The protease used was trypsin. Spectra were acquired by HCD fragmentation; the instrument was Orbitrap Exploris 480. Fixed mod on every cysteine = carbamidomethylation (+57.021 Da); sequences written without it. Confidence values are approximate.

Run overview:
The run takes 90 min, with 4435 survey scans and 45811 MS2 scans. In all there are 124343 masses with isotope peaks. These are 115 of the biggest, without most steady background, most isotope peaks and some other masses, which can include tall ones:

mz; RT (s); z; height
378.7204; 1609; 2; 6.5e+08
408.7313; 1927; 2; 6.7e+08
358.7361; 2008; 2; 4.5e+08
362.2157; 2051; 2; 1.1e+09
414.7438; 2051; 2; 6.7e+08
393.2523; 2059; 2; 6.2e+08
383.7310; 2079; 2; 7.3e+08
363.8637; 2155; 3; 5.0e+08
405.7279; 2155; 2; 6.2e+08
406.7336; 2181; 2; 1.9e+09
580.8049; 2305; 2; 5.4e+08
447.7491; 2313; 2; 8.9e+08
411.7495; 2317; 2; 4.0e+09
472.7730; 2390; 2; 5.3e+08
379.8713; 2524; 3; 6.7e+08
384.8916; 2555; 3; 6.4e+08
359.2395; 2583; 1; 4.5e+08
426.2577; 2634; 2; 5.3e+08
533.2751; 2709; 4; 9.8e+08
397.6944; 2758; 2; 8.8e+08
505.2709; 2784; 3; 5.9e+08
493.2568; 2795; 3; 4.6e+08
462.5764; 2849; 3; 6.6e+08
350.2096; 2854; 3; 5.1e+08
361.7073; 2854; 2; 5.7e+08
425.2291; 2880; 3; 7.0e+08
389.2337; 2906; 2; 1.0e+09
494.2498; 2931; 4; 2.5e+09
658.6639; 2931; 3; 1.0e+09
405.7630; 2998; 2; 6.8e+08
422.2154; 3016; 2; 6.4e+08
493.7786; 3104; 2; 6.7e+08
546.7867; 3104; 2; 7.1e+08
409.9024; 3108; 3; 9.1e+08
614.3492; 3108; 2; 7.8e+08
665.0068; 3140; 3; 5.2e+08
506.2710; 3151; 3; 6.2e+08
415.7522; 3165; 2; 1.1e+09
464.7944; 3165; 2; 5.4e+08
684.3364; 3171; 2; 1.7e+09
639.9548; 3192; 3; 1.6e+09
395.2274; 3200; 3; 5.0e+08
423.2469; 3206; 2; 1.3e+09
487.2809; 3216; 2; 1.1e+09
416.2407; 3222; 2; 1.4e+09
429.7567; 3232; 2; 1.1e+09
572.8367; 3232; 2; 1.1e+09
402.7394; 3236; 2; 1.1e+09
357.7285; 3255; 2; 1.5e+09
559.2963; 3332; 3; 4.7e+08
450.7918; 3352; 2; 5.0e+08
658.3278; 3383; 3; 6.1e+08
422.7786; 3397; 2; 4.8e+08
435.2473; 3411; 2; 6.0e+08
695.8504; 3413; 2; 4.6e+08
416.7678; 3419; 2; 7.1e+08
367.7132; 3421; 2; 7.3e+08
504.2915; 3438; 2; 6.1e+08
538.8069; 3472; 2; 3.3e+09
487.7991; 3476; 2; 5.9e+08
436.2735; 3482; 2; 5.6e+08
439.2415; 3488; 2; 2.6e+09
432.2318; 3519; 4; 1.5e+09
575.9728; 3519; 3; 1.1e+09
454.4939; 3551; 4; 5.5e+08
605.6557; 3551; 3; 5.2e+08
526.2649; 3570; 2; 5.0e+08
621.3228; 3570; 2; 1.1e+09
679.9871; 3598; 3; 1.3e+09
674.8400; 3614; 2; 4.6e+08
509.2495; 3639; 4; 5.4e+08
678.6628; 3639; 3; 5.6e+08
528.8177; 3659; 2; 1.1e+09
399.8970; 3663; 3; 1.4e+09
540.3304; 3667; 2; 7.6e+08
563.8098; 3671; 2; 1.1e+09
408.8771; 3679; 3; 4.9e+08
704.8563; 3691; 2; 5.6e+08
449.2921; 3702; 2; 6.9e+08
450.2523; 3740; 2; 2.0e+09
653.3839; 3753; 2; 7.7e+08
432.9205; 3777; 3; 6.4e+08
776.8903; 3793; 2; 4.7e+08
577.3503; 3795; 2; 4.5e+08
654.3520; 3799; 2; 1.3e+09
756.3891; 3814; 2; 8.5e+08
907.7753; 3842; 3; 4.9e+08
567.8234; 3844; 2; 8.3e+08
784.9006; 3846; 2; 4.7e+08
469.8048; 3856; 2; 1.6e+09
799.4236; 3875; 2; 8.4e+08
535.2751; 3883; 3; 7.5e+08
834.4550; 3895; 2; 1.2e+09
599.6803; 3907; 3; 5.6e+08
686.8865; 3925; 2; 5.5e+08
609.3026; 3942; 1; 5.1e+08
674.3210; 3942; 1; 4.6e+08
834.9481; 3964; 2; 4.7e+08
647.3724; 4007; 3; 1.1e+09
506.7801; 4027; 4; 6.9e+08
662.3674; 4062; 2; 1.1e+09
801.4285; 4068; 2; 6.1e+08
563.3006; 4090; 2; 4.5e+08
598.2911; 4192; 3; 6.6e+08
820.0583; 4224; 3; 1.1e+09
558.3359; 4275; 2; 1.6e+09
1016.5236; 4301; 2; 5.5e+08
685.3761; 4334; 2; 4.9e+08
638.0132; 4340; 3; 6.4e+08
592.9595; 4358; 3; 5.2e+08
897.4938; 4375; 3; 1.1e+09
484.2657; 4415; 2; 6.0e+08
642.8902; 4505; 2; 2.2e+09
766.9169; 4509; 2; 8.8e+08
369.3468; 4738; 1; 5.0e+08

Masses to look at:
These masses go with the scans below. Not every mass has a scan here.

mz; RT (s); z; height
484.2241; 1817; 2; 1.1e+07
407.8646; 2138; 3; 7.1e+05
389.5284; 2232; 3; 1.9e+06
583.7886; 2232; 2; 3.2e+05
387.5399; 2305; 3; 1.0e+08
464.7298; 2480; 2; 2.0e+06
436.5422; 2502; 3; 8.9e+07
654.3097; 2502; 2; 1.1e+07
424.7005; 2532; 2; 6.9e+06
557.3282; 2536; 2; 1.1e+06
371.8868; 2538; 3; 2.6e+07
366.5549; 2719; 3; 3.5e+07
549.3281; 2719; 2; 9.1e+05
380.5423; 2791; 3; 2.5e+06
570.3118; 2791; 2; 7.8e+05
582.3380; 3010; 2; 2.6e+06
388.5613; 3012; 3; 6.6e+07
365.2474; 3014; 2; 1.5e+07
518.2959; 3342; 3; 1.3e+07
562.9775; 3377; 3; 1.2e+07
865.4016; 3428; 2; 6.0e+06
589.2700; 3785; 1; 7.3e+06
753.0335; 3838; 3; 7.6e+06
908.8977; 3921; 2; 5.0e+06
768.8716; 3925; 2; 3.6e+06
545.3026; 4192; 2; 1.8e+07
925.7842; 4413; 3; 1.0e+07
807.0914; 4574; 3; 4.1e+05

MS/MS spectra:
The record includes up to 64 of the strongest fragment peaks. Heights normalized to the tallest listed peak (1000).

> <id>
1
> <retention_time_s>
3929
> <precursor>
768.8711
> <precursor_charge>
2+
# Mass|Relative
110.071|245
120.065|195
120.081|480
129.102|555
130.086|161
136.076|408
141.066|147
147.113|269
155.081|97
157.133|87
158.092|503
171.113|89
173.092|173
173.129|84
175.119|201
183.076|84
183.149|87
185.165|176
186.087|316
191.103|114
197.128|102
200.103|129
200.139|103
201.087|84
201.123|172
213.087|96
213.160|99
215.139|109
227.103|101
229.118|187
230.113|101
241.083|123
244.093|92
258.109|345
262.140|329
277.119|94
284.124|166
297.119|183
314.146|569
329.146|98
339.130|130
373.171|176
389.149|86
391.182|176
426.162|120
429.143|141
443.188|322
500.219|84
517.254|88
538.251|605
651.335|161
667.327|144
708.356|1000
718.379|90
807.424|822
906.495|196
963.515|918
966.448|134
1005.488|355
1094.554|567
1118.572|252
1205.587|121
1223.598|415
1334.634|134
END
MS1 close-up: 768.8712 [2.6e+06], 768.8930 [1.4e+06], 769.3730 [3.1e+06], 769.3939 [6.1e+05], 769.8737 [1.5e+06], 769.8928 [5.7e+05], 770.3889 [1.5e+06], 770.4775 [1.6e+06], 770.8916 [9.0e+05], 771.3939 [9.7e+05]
Fragment ions: {"y1 +K": 147.11, "y2 +D": 262.14, "y3 +E": 391.18, "y4 +F": 538.25, "y5 +L": 651.34, "y6 +G": 708.36, "y7 +V": 807.42, "y8 +V": 906.50, "y9 +G": 963.52, "y10 +M": 1094.55, "y11 +E": 1223.60, "b2 +NA": 186.09, "b3 +Q": 314.15, "b4 +E": 443.19, "y1-H2O": 129.10, "y1-NH3": 130.09, "y3-H2O": 373.17, "y11-H2O": 1205.59, "y12-NH3": 1334.63, "y12-H2O 2+": 667.33, "b3-NH3": 297.12, "b4-NH3": 426.16, "a2": 158.09, "internal GL": 171.11, "internal AQ": 200.10, "internal QE-CO": 230.11, "internal QE": 258.11, "internal FE": 277.12, "internal AQE": 329.15, "internal QEM": 389.15, "immonium F": 120.08}
What it could be:
1. NAQEMGVVGLFEDK: almost certain

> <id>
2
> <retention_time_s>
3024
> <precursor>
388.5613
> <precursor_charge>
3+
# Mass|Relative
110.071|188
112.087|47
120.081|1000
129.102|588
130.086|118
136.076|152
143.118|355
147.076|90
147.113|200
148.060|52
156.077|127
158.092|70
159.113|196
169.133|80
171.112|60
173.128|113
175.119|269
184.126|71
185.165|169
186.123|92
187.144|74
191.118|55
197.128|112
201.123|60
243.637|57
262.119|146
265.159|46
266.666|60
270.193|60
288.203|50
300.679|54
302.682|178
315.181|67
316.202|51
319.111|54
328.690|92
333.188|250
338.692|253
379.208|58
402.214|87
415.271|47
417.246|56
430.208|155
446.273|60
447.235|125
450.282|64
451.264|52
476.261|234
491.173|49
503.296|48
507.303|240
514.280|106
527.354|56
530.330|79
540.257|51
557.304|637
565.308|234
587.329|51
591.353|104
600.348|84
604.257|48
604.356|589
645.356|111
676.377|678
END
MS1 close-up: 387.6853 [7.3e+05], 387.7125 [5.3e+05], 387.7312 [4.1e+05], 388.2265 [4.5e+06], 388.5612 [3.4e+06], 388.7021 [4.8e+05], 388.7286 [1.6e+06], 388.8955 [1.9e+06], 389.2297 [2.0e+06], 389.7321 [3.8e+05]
Fragment ions: {"y1 +K": 147.11, "y3 +FR": 450.28, "y4 +G": 507.30, "y5 +P": 604.36, "y5 2+": 302.68, "b2 +GK": 186.12, "b3 +F": 333.19, "b4 +N": 447.24, "y1-H2O": 129.10, "y1-NH3": 130.09, "y5-NH3": 587.33, "b3-H2O": 315.18, "b3-H2O 2+": 158.09, "b4-NH3": 430.21, "internal KFNI": 503.30, "immonium R-NH3": 112.09, "immonium F": 120.08}
What it could be:
1. GKFNIPGFRK: almost certain

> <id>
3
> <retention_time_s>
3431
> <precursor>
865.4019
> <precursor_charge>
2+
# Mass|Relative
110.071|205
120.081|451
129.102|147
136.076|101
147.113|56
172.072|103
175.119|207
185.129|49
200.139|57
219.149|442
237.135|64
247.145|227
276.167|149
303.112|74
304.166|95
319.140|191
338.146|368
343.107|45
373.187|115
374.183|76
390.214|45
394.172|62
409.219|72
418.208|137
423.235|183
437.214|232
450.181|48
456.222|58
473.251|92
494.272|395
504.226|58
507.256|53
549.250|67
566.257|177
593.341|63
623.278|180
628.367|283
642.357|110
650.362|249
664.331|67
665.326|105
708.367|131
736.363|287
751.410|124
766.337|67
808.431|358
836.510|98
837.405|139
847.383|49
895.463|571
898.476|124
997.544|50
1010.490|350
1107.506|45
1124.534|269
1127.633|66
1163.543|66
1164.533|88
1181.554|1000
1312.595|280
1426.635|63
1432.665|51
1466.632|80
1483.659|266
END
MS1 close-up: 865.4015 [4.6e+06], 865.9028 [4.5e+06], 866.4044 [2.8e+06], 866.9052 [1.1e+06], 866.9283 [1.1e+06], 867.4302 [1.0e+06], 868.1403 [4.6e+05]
Fragment ions: {"y1 +R": 175.12, "y2 +T": 276.17, "y3 +F": 423.24, "y4 +A": 494.27, "y5 +V": 593.34, "y6 +G": 650.36, "y7 +T": 751.41, "y8 +G": 808.43, "y9 +S": 895.46, "y10 +D": 1010.49, "y11 +N": 1124.53, "y12 +G": 1181.55, "y13 +M": 1312.60, "y14 +N": 1426.64, "y15 +G": 1483.66, "b2 +VF": 247.15, "b3 +G": 304.17, "b4 +N": 418.21, "b5 +M": 549.25, "y11-NH3": 1107.51, "y12-H2O": 1163.54, "y12-NH3": 1164.53, "y15-NH3": 1466.63, "a2": 219.15, "a4": 390.21, "internal GN": 172.07, "internal GNM": 303.11, "internal FGN": 319.14, "internal FGNM": 450.18, "immonium F": 120.08}
What it could be:
1. VFGNMGNDSGTGVAFTR: almost certain

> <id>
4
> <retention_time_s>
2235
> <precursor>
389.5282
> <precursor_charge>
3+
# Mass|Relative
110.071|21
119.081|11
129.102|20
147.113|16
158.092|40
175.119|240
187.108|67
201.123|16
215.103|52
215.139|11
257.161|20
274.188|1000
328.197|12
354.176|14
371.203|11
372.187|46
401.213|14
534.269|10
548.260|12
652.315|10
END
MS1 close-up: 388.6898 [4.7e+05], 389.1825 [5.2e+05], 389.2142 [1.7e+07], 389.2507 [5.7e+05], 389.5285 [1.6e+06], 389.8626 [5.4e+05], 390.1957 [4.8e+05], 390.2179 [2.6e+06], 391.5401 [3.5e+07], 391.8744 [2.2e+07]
Fragment ions: {"y1 +R": 175.12, "y3 +PE": 401.21, "y5 +NH": 652.32, "y1-NH3": 158.09, "immonium H": 110.07}
What it could be:
1. TQWVNHPER: highly likely

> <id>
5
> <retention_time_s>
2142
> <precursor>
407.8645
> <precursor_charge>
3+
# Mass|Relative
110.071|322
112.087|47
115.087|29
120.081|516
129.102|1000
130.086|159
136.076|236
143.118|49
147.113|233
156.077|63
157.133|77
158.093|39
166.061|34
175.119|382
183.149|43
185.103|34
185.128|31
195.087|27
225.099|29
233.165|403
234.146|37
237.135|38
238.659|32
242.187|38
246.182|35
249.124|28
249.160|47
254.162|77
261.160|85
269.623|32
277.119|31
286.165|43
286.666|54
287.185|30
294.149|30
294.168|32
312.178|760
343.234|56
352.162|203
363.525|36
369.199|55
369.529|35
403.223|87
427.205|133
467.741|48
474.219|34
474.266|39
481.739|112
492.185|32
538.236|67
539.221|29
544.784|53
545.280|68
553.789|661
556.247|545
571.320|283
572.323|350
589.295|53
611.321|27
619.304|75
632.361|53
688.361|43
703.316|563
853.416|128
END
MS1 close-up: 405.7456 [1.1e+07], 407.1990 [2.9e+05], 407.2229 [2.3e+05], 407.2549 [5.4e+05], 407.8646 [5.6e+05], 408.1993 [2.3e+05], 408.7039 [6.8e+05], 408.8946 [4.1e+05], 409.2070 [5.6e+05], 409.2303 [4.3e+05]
Fragment ions: -
What it could be: not identified

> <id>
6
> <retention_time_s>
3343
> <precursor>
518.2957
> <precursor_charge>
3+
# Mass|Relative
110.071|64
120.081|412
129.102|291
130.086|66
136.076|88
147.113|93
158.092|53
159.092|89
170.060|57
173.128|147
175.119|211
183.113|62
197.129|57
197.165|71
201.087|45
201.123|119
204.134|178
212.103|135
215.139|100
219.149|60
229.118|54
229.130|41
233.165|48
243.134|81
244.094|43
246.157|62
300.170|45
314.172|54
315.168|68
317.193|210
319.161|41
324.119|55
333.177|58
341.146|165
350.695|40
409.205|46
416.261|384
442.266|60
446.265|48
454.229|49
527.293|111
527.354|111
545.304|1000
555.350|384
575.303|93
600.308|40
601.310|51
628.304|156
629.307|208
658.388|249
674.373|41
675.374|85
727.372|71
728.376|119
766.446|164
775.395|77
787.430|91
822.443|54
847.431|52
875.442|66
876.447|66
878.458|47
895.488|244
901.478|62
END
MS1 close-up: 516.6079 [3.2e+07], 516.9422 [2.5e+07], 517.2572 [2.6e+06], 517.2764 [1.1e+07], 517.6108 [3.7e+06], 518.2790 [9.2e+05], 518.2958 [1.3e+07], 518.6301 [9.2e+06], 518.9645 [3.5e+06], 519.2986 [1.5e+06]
Fragment ions: {"y1 +R": 175.12, "y2 +A": 246.16, "y3 +A": 317.19, "y4 +V": 416.26, "y5 +E": 545.30, "y6 +I": 658.39, "y7 +E": 787.43, "y8 +N": 901.48, "b4": 442.27, "b5 +L": 555.35, "b7 +PN": 766.45, "b8 +E": 895.49, "y1-NH3": 158.09, "y2-NH3": 229.13, "y3-NH3": 300.17, "y5-H2O": 527.29, "b8-NH3": 878.46, "a5": 527.35, "internal AE": 201.09, "internal EV-CO": 201.12, "internal PN": 212.10, "internal EL-CO": 215.14, "internal EV": 229.12, "internal EL": 243.13, "internal NE": 244.09, "internal IAE": 314.17, "internal PNE": 341.15, "internal ELPN": 454.23}
What it could be:
1. KIAELPNEIEVAAR: almost certain

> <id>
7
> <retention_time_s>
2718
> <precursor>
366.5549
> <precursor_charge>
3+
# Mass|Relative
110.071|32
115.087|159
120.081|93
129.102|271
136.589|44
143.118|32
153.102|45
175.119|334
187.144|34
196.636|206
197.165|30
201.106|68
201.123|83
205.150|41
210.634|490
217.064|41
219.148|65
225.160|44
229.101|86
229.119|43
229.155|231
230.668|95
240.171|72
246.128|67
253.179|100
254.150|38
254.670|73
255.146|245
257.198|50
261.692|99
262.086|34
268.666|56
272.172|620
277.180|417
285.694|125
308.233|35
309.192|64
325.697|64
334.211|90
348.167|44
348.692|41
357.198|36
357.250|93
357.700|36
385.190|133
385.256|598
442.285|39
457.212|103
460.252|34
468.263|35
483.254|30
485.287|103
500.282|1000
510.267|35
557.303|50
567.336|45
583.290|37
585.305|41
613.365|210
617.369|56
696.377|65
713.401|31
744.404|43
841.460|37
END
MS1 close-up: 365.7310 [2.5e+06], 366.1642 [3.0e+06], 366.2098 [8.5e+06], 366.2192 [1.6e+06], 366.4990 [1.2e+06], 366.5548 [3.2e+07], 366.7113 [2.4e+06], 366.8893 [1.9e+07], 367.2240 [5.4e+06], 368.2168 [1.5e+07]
Fragment ions: {"y1 +R": 175.12, "y2 +P": 272.17, "y2 2+": 136.59, "y3 +L": 385.26, "y4 +D": 500.28, "y5 +I": 613.37, "y6 +M": 744.40, "y7 +P": 841.46, "b2 +KK": 257.20, "b2 2+": 129.10, "b4 +PM": 485.29, "b6 +ID": 713.40, "y2-NH3": 255.15, "y4-NH3": 483.25, "b2-NH3": 240.17, "b4-NH3": 468.26, "b6-NH3": 696.38, "b6-NH3 2+": 348.69, "internal PM-CO": 201.11, "internal ID-CO": 201.12, "internal PM": 229.10, "internal ID": 229.12, "internal KPM": 357.20, "internal PMID": 457.21}
What it could be:
1. KKPMIDLPR: almost certain

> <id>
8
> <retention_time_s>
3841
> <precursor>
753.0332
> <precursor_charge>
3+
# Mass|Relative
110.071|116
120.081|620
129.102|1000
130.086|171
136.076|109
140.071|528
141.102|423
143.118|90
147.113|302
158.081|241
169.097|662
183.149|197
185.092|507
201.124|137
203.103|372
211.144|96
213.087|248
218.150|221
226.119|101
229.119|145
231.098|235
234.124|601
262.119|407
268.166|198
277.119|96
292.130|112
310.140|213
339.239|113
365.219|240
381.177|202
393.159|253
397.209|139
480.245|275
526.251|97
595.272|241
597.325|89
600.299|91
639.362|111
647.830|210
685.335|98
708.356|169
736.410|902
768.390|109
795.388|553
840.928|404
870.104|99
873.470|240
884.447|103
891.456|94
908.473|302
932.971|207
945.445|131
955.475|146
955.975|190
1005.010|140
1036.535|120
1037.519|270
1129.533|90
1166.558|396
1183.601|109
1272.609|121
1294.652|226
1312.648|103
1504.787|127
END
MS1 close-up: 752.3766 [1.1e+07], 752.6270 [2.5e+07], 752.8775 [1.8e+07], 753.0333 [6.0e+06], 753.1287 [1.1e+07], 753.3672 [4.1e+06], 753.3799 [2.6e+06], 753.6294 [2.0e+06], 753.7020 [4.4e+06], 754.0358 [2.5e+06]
Fragment ions: {"y7": 639.36, "y8 +P": 736.41, "y9 +H": 873.47, "y10 +Y": 1036.54, "y11 +F": 1183.60, "y12 +E": 1312.65, "y16 2+": 840.93, "y17 2+ +S": 884.45, "y18 2+ +P": 932.97, "b2 +NF": 262.12, "b3 +M": 393.16, "b9": 945.45, "a2": 234.12, "immonium H": 110.07, "immonium F": 120.08, "immonium Y": 136.08}
What it could be:
1. NFMPSPGTIEFYHPPGGPGVR: almost certain
Probably co-isolated: ETPAVEENKVEFEPIKEEISIDDFAK (4+, m/z 752.38): y1 147.11, y2 218.15, b2 231.10, y3 365.22, y4 480.25, y5 595.27, y6 708.36, y7 795.39, y8 908.47, y9 1037.52, y10 1166.56, y11 1294.65, y13 1504.79

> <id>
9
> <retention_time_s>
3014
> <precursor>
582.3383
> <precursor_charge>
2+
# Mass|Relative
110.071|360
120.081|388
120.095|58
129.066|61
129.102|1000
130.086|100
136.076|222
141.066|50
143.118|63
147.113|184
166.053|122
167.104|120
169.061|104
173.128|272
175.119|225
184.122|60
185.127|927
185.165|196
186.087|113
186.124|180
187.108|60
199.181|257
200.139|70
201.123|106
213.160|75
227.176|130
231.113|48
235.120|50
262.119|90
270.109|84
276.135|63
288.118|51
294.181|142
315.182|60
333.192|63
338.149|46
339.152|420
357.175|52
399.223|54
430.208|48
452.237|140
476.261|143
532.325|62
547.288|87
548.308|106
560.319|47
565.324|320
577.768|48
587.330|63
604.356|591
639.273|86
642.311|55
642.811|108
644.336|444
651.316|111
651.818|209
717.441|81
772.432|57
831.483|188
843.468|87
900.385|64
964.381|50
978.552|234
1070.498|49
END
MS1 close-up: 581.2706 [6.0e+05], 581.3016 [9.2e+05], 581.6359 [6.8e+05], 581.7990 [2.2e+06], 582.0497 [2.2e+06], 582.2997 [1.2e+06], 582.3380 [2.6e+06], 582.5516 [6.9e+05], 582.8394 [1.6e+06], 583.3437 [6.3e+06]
The same neutral mass as scan 2, at another charge and at about the same time. The peaks in common include that scan's b2, b3, y1 and y5.
Fragment ions: {"y1 +K": 147.11, "y5": 604.36, "y6 +I": 717.44, "y7 +N": 831.48, "y8 +F": 978.55, "b2 +GK": 186.12, "b3 +F": 333.19, "b5 +NI": 560.32, "y1-H2O": 129.10, "y1-NH3": 130.09, "y5-NH3": 587.33, "b3-H2O": 315.18, "b4-NH3": 430.21, "a5": 532.33, "immonium F": 120.08}
What it could be:
1. GKFNIPGFRK: almost certain

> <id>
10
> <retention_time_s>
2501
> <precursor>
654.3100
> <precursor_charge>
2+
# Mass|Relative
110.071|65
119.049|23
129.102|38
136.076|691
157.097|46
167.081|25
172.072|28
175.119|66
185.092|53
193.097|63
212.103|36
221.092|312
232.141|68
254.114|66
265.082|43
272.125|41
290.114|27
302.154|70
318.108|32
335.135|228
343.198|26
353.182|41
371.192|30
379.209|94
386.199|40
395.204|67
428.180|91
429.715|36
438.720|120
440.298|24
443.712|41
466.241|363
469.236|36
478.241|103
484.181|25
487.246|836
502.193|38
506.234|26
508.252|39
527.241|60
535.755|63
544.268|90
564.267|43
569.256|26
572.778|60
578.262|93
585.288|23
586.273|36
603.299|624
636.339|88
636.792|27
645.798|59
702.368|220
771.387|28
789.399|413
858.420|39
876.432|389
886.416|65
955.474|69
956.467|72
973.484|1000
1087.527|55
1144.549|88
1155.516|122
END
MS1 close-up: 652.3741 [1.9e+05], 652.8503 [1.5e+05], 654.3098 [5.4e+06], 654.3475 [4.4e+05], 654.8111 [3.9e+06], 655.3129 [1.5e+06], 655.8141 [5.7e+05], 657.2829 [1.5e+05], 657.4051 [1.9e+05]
Fragment ions: {"y1 +R": 175.12, "y2 +G": 232.14, "y3 +F": 379.21, "y4 +S": 466.24, "y5 +H": 603.30, "y6 +V": 702.37, "y7 +S": 789.40, "y7 2+": 395.20, "y8 +S": 876.43, "y8 2+": 438.72, "y9 +P": 973.48, "y9 2+": 487.25, "y10 +N": 1087.53, "y10 2+": 544.27, "y11 +G": 1144.55, "y11 2+": 572.78, "b2 +YG": 221.09, "b3 +N": 335.14, "y5-H2O": 585.29, "y5-NH3": 586.27, "y7-H2O": 771.39, "y7-H2O 2+": 386.20, "y8-H2O": 858.42, "y8-H2O 2+": 429.72, "y9-H2O": 955.47, "y9-NH3": 956.47, "y9-H2O 2+": 478.24, "y10-NH3 2+": 535.76, "y11-NH3 2+": 564.27, "b3-NH3": 318.11, "b5-NH3": 502.19, "a2": 193.10, "p-NH3 2+": 645.80, "internal PS-CO": 157.10, "internal PS-H2O": 167.08, "internal GN": 172.07, "internal PS": 185.09, "internal NP": 212.10, "internal PSS-H2O": 254.11, "internal PSS": 272.13, "internal PSSV": 371.19, "internal PSSVH": 508.25, "immonium H": 110.07, "immonium Y": 136.08}
What it could be:
1. YGNPSSVHSFGR: almost certain

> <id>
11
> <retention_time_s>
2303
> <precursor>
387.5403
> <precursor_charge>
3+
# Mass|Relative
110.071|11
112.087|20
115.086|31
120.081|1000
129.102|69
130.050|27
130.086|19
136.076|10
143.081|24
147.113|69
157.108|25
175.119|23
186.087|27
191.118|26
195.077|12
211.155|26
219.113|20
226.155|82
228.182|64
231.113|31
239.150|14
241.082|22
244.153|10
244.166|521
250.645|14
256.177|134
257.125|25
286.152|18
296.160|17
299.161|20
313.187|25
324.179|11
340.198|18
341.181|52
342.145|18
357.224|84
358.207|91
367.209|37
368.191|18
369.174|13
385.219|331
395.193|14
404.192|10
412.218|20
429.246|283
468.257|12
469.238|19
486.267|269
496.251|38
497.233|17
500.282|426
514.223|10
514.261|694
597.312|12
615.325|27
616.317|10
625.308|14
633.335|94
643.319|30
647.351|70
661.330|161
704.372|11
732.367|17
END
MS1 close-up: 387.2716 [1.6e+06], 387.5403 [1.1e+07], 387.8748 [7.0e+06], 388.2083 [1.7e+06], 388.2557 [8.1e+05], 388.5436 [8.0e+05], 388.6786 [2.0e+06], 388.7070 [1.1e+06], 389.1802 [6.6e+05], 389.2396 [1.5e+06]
Fragment ions: {"y1 +K": 147.11, "y5": 647.35, "y5 2+": 324.18, "b2 +QQ": 257.13, "b3 +K": 385.22, "b4 +E": 514.26, "y1-H2O": 129.10, "y1-NH3": 130.09, "b3-H2O": 367.21, "b3-NH3": 368.19, "b4-H2O": 496.25, "b4-NH3": 497.23, "a3": 357.22, "a4": 486.27}
What it could be:
1. QQKEVNWTK: less likely

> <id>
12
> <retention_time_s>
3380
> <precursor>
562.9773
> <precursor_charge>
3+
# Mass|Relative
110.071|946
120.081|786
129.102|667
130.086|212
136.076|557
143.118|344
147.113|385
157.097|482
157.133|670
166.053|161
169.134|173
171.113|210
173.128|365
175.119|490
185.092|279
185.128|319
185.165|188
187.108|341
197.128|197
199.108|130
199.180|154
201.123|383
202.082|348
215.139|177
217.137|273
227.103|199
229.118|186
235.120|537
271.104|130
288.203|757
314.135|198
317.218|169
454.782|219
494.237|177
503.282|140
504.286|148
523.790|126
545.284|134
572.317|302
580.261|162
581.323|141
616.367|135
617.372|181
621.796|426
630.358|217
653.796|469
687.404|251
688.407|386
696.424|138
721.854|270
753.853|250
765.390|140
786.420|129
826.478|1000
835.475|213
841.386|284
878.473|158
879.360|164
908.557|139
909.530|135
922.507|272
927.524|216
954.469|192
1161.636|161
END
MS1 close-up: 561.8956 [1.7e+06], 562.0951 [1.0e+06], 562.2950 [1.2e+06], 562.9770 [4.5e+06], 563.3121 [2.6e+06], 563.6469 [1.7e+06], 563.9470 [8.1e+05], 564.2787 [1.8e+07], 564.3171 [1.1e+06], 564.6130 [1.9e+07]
Fragment ions: {"y1 +R": 175.12, "y2 +L": 288.20, "y5 +VQD": 630.36, "y7 +PV": 826.48, "y8 +T": 927.52, "y10 +PH": 1161.64, "y10 2+": 581.32, "y12 2+ +VI": 687.40, "b2 +SP": 185.09, "b3 +E": 314.14, "y9-H2O 2+": 523.79, "y10-H2O 2+": 572.32, "a2": 157.10, "immonium H": 110.07}
What it could be:
1. SPEVIPHTPVVQDLR: almost certain

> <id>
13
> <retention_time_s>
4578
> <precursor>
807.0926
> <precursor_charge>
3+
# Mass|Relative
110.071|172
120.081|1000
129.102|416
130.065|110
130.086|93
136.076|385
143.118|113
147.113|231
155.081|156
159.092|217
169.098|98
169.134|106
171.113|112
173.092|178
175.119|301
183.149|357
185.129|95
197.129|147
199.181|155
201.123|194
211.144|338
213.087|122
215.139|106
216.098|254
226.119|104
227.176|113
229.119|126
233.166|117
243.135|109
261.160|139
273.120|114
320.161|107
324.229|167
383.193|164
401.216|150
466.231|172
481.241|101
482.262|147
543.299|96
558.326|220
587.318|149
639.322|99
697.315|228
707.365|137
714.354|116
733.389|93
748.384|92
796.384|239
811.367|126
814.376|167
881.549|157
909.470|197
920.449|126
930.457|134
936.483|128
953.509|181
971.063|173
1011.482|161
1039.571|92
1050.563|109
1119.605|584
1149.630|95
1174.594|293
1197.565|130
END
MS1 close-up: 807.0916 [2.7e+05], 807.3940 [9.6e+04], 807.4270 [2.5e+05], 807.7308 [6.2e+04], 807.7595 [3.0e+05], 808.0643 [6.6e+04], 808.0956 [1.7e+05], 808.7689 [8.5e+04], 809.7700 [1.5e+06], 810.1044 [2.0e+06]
Fragment ions: {"y1 +K": 147.11, "y4 +GYN": 481.24, "y6 +SE": 697.32, "y7 +V": 796.38, "y8 +I": 909.47, "y10 +PI": 1119.61, "y20 2+": 1050.56, "b2 +TA": 173.09, "b3 +F": 320.16, "b6 +PGI": 587.32, "y1-H2O": 129.10, "y1-NH3": 130.09, "b2-H2O": 155.08, "internal PII": 324.23, "internal PGVE": 383.19, "immonium F": 120.08, "immonium Y": 136.08}
What it could be:
1. TAFPGIPGVETMVPIIVSEGYNK: highly likely

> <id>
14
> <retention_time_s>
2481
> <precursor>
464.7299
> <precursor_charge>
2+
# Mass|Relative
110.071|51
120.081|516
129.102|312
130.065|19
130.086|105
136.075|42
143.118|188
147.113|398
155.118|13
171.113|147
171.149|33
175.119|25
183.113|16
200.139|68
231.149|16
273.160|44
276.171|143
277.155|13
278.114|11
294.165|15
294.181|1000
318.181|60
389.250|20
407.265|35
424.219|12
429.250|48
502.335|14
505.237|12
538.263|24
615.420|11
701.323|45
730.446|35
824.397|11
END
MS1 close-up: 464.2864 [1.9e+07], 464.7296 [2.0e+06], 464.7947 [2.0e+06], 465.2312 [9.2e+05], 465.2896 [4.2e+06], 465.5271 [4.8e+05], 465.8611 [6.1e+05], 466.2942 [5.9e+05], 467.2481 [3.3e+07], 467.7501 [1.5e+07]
Fragment ions: {"y1 +K": 147.11, "y3 +NY": 424.22, "y4 +N": 538.26, "y5 +Y": 701.32, "b4": 505.24, "y1-H2O": 129.10, "y1-NH3": 130.09, "a2": 200.14, "immonium Y": 136.08}
What it could be:
1. NLYNNYK: highly likely

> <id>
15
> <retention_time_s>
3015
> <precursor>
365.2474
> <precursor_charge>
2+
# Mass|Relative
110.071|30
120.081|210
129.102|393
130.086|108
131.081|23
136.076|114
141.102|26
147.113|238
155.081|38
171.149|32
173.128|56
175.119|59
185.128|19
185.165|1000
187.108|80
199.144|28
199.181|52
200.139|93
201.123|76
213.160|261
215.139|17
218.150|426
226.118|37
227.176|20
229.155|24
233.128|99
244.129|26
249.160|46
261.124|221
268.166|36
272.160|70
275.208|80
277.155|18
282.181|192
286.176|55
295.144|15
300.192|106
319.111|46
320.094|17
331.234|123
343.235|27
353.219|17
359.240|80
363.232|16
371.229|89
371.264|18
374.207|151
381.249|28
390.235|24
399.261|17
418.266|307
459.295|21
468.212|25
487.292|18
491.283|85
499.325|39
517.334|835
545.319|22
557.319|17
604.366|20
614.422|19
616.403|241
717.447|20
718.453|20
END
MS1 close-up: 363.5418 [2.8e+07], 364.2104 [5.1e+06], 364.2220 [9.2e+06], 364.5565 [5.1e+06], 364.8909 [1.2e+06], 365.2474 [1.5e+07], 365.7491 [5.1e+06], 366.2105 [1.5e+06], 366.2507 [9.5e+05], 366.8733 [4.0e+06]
Fragment ions: {"y1 +K": 147.11, "y2 +A": 218.15, "y3 +I": 331.23, "y4 +S": 418.27, "y5 +V": 517.33, "y6 +V": 616.40, "b2 +LV": 213.16, "b4 +VS": 399.26, "y1-H2O": 129.10, "y1-NH3": 130.09, "y2-H2O": 200.14, "y2-NH3": 201.12, "y5-H2O": 499.33, "y6-NH3 2+": 300.19, "b4-H2O": 381.25, "a2": 185.17, "a4": 371.26, "internal VV-CO": 171.15, "internal IA": 185.13, "internal VS": 187.11, "internal VV": 199.14, "internal VVS-H2O": 268.17, "internal SIA": 272.16, "internal VVS": 286.18, "internal VSIA": 371.23}
What it could be:
1. LVVSIAK: highly likely

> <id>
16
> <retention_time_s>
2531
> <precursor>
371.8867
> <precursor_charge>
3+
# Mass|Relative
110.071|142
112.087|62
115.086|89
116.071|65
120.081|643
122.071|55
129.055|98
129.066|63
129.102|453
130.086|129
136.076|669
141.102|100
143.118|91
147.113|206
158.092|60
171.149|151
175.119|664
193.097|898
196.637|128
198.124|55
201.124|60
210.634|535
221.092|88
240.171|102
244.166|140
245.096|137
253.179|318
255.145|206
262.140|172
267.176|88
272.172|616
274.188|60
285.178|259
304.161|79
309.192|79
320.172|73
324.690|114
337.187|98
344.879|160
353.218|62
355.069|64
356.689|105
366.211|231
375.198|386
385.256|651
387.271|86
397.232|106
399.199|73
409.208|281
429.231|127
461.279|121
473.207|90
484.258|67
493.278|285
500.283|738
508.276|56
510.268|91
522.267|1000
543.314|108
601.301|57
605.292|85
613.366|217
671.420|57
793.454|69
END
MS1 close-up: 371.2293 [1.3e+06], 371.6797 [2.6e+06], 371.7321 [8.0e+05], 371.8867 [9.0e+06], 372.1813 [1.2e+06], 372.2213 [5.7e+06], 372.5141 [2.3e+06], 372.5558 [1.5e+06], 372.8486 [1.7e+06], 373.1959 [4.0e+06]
Against scan 7, this peptide measures about 16.00 Da heavier. Shared peaks include that scan's b2 2+, y1, y2, y3, y4 and y5.
Fragment ions: {"y1 +R": 175.12, "y2 +P": 272.17, "y3 +L": 385.26, "y4 +D": 500.28, "y5 +I": 613.37, "y7 2+ +PM(ox)": 429.23, "y8 2+ +K": 493.28, "b2 2+ +KK": 129.10, "y1-NH3": 158.09, "y2-NH3": 255.15, "y7-CH4SO": 793.45, "y7-CH4SO 2+": 397.23, "y8-CH4SO 2+": 461.28, "b2-NH3": 240.17, "b4-NH3": 484.26, "b6-NH3 2+": 356.69, "p-NH3 3+": 366.21, "internal PM(ox)ID": 473.21, "immonium R-NH3": 112.09}
What it could be:
1. KKPM(ox)IDLPR: almost certain

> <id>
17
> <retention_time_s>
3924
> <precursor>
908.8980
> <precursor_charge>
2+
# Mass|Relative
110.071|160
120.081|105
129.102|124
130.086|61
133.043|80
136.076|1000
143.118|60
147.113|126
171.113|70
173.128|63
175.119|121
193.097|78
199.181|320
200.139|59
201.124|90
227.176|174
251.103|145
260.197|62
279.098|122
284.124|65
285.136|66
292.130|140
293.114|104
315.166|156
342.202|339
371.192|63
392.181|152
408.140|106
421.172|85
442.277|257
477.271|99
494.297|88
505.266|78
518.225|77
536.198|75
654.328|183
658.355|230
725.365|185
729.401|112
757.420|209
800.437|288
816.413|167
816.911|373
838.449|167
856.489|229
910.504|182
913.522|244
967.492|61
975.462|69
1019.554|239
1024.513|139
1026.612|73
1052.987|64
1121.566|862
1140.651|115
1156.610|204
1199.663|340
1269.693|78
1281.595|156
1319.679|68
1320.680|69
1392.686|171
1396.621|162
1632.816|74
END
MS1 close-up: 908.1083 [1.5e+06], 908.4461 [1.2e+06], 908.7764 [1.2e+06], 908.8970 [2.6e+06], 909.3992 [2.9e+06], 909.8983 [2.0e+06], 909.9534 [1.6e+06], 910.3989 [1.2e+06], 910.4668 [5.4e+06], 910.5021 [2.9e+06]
Fragment ions: {"y1 +K": 147.11, "y2 +L": 260.20, "y4 +SF": 494.30, "y5 +C": 654.33, "y6 +A": 725.37, "y7 +L": 838.45, "y8 +E": 967.49, "y9 +G": 1024.51, "y10 +P": 1121.57, "y11 +C": 1281.60, "y12 +D": 1396.62, "b3 +AGY": 292.13, "b4 +E": 421.17, "b5 +D": 536.20, "y1-H2O": 129.10, "y1-NH3": 130.09, "y4-NH3": 477.27, "internal PGE": 284.12, "internal GELA": 371.19, "internal YED": 408.14, "immonium F": 120.08, "immonium C(cam)": 133.04, "immonium Y": 136.08}
What it could be:
1. AGYEDCPGELACSFLK: almost certain

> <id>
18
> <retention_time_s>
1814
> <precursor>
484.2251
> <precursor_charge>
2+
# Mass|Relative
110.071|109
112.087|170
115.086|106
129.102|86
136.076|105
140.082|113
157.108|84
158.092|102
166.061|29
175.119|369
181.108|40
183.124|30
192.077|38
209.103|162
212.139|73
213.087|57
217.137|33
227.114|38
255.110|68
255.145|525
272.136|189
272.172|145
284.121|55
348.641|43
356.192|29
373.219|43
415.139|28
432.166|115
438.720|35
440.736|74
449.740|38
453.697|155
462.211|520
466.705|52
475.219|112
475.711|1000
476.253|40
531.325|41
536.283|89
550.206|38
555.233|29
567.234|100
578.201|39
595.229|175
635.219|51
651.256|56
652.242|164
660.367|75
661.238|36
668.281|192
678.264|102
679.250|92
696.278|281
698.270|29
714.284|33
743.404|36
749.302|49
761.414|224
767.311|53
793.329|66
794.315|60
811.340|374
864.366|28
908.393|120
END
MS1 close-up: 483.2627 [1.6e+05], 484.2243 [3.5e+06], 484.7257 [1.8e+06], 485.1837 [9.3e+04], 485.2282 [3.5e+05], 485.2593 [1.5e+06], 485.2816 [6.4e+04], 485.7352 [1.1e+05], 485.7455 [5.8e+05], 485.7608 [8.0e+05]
Fragment ions: {"y1 +R": 175.12, "y2 +P": 272.17, "y3 +T": 373.22, "y4 +Y": 536.28, "y6 +DC": 811.34, "b2 +RD": 272.14, "b3 +C": 432.17, "b4 +Y": 595.23, "b5 +T": 696.28, "b5 2+": 348.64, "b6 +P": 793.33, "y1-H2O": 157.11, "y1-NH3": 158.09, "y2-NH3": 255.15, "y3-NH3": 356.19, "y6-NH3": 794.32, "b2-NH3": 255.11, "b3-NH3": 415.14, "b4-NH3": 578.20, "b5-H2O": 678.26, "b5-NH3": 679.25, "a4": 567.23, "a5": 668.28, "p-H2O 2+": 475.22, "p-NH3 2+": 475.71, "immonium R-NH3": 112.09, "immonium Y": 136.08}
What it could be:
1. RDCYTPR: almost certain

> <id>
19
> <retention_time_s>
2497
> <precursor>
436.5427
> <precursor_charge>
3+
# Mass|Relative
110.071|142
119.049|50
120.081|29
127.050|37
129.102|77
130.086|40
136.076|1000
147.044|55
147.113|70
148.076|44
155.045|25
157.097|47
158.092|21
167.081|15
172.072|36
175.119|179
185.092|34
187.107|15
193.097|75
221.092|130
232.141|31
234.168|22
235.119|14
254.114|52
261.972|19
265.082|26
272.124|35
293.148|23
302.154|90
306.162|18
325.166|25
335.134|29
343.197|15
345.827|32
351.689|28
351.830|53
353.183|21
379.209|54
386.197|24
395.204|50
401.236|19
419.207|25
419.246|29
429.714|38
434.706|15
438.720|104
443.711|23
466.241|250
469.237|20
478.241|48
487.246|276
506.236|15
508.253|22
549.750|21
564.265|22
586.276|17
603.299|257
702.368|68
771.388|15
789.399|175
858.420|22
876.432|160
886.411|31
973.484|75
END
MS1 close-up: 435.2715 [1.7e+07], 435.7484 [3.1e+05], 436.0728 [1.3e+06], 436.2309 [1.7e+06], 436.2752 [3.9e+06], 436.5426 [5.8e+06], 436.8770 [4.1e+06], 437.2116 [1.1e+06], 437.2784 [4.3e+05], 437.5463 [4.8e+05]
Same neutral mass as scan 10, at another charge and at about the same time. Shared peaks include scan 10's y5, y6, y7, y7 2+, y8, y8 2+, y9 and y9 2+.
Fragment ions: {"y1 +R": 175.12, "y2 +G": 232.14, "y3 +F": 379.21, "y4 +S": 466.24, "y5 +H": 603.30, "y5 2+": 302.15, "y6 +V": 702.37, "y6 2+": 351.69, "y7 +S": 789.40, "y7 2+": 395.20, "y8 +S": 876.43, "y8 2+": 438.72, "y9 +P": 973.48, "y9 2+": 487.25, "y9 3+": 325.17, "b2 +YG": 221.09, "b3 +N": 335.13, "y1-NH3": 158.09, "y5-NH3": 586.28, "y5-H2O 2+": 293.15, "y7-H2O": 771.39, "y7-H2O 2+": 386.20, "y8-H2O": 858.42, "y8-H2O 2+": 429.71, "y9-H2O 2+": 478.24, "y11-NH3 2+": 564.27, "a2": 193.10, "internal PS-CO": 157.10, "internal PS-H2O": 167.08, "internal GN": 172.07, "internal PS": 185.09, "internal SV": 187.11, "internal PSS-H2O": 254.11, "internal PSS": 272.12, "internal PSSVH": 508.25, "immonium H": 110.07, "immonium F": 120.08, "immonium Y": 136.08}
What it could be:
1. YGNPSSVHSFGR: almost certain

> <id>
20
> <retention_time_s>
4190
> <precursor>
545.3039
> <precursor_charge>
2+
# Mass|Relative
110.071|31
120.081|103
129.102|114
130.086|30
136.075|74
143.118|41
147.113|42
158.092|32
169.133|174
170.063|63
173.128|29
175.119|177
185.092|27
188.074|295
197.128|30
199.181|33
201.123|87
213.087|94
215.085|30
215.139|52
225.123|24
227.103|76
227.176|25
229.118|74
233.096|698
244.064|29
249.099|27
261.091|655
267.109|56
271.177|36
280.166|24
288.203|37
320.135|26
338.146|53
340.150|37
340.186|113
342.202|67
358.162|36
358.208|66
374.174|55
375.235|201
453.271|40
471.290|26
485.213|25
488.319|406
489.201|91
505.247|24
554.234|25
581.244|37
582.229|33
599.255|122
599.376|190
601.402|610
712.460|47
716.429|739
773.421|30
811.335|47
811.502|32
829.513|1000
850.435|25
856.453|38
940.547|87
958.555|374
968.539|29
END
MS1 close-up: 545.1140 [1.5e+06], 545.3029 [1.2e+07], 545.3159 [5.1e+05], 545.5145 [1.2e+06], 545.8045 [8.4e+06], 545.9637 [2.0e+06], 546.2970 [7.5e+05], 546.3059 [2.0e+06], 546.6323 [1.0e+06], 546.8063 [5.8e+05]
Fragment ions: {"y1 +R": 175.12, "y2 +L": 288.20, "y3 +S": 375.24, "y4 +L": 488.32, "y5 +I": 601.40, "y6 +D": 716.43, "y7 +I": 829.51, "y8 +E": 958.56, "b2 +ME": 261.09, "b3 +I": 374.17, "b4 +D": 489.20, "y1-NH3": 158.09, "y2-NH3": 271.18, "y3-NH3": 358.21, "y4-NH3": 471.29, "y7-H2O": 811.50, "y8-H2O": 940.55, "a2": 233.10, "internal LS-CO": 173.13, "internal IL-CO": 199.18, "internal LS": 201.12, "internal IL": 227.18, "internal ID": 229.12, "internal EID-H2O": 340.15, "internal IDI": 342.20, "internal EID": 358.16}
What it could be:
1. MEIDILSLR: almost certain
Probably co-isolated: EHAFNPDILPELLK (3+, m/z 545.96): y1 147.11, b2 267.11, b3 338.15, b4 485.21, b5 599.26, y5 599.38, y6 712.46, b7 811.34

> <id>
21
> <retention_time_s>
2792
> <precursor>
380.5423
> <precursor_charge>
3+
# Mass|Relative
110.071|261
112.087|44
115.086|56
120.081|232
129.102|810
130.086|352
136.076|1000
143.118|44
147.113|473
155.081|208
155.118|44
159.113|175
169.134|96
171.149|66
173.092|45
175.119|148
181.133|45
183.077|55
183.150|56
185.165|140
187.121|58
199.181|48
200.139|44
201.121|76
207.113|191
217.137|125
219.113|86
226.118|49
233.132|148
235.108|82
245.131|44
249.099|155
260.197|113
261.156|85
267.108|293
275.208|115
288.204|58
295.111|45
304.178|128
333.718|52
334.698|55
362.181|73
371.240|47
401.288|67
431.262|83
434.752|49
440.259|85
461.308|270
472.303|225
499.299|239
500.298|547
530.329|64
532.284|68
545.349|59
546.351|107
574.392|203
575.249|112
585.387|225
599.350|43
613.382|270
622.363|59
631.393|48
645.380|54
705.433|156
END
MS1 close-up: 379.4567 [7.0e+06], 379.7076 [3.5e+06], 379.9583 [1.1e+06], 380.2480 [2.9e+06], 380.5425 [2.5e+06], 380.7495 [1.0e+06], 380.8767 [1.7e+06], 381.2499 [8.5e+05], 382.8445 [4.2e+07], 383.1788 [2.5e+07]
Fragment ions: {"y1 +K": 147.11, "y2 +K": 275.21, "y4 +SV": 461.31, "y5 +I": 574.39, "y6 +M": 705.43, "y7 2+ +Y": 434.75, "y1-H2O": 129.10, "y1-NH3": 130.09, "b2-H2O": 183.08, "a2": 173.09, "immonium Y": 136.08}
What it could be:
1. EAAYMISVKK: almost certain

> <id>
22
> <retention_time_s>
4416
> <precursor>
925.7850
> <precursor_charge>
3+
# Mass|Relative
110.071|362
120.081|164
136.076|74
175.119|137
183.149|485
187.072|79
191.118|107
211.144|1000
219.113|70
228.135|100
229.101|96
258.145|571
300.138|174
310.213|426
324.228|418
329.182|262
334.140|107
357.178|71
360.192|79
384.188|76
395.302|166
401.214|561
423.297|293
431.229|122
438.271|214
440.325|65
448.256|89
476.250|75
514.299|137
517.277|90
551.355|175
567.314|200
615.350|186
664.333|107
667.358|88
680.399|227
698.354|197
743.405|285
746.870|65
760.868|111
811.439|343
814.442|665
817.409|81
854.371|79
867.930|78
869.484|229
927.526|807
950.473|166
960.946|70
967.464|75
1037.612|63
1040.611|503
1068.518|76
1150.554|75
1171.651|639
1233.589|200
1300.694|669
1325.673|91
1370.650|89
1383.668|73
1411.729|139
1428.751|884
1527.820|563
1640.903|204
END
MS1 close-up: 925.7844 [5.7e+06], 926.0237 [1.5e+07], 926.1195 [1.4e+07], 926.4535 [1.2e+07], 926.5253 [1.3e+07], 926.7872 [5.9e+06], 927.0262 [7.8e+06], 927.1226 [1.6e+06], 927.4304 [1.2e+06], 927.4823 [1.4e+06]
Fragment ions: {"y4": 517.28, "y10": 1233.59, "y11 +H": 1370.65, "y16 2+": 950.47, "y20 2+": 1150.55, "b3 +SGI": 258.15, "b4 +A": 329.18, "b5 +F": 476.25, "a5": 448.26, "immonium H": 110.07, "immonium F": 120.08, "immonium Y": 136.08}
What it could be:
1. SGIAFGEVDPLGYVHPDQFTQHITF: highly likely

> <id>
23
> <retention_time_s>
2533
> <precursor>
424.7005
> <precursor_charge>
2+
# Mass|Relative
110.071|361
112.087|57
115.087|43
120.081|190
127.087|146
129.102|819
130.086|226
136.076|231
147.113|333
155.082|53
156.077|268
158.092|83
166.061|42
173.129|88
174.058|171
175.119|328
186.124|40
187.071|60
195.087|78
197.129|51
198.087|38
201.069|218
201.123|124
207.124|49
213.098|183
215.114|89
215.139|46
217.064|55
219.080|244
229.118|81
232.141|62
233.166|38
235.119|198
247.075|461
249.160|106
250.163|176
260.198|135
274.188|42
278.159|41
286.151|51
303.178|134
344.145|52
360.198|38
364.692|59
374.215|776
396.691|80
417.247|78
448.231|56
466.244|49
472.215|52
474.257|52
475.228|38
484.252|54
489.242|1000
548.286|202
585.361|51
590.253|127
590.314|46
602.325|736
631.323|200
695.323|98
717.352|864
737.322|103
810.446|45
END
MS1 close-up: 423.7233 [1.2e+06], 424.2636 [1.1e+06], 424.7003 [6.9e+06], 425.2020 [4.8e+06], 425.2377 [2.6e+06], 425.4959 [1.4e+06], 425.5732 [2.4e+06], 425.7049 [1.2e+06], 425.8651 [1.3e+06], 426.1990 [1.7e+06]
Fragment ions: {"y1 +R": 175.12, "y2 +G": 232.14, "y3 +A": 303.18, "y4 +A": 374.22, "y5 +D": 489.24, "y6 +I": 602.33, "y7 +D": 717.35, "b2 +MD": 247.08, "y1-NH3": 158.09, "y2-NH3": 215.11, "y3-NH3": 286.15, "y5-NH3": 472.22, "a2": 219.08, "internal DA": 187.07, "internal DI-CO": 201.12, "internal DI": 229.12, "internal DID": 344.15, "immonium R-NH3": 112.09}
What it could be:
1. MDIDAAGR: almost certain

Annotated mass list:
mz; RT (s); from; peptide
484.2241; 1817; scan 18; RDCYTPR
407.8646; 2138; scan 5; no label
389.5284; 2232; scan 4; TQWVNHPER
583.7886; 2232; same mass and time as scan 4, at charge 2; TQWVNHPER
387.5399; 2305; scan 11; QQKEVNWTK (only a guess)
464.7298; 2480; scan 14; NLYNNYK
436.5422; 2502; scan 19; YGNPSSVHSFGR
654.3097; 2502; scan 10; YGNPSSVHSFGR
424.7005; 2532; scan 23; MDIDAAGR
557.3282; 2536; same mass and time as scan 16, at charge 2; KKPM(ox)IDLPR
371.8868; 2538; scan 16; KKPM(ox)IDLPR
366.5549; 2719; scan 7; KKPMIDLPR
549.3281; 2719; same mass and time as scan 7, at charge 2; KKPMIDLPR
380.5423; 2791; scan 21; EAAYMISVKK
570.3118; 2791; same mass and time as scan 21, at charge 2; EAAYMISVKK
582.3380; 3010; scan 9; GKFNIPGFRK
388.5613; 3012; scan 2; GKFNIPGFRK
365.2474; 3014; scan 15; LVVSIAK
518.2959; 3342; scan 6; KIAELPNEIEVAAR
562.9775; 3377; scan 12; SPEVIPHTPVVQDLR
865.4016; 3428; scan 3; VFGNMGNDSGTGVAFTR
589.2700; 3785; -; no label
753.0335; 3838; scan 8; NFMPSPGTIEFYHPPGGPGVR
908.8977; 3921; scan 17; AGYEDCPGELACSFLK
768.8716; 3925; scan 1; NAQEMGVVGLFEDK
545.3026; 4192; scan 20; MEIDILSLR
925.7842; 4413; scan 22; SGIAFGEVDPLGYVHPDQFTQHITF
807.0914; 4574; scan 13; TAFPGIPGVETMVPIIVSEGYNK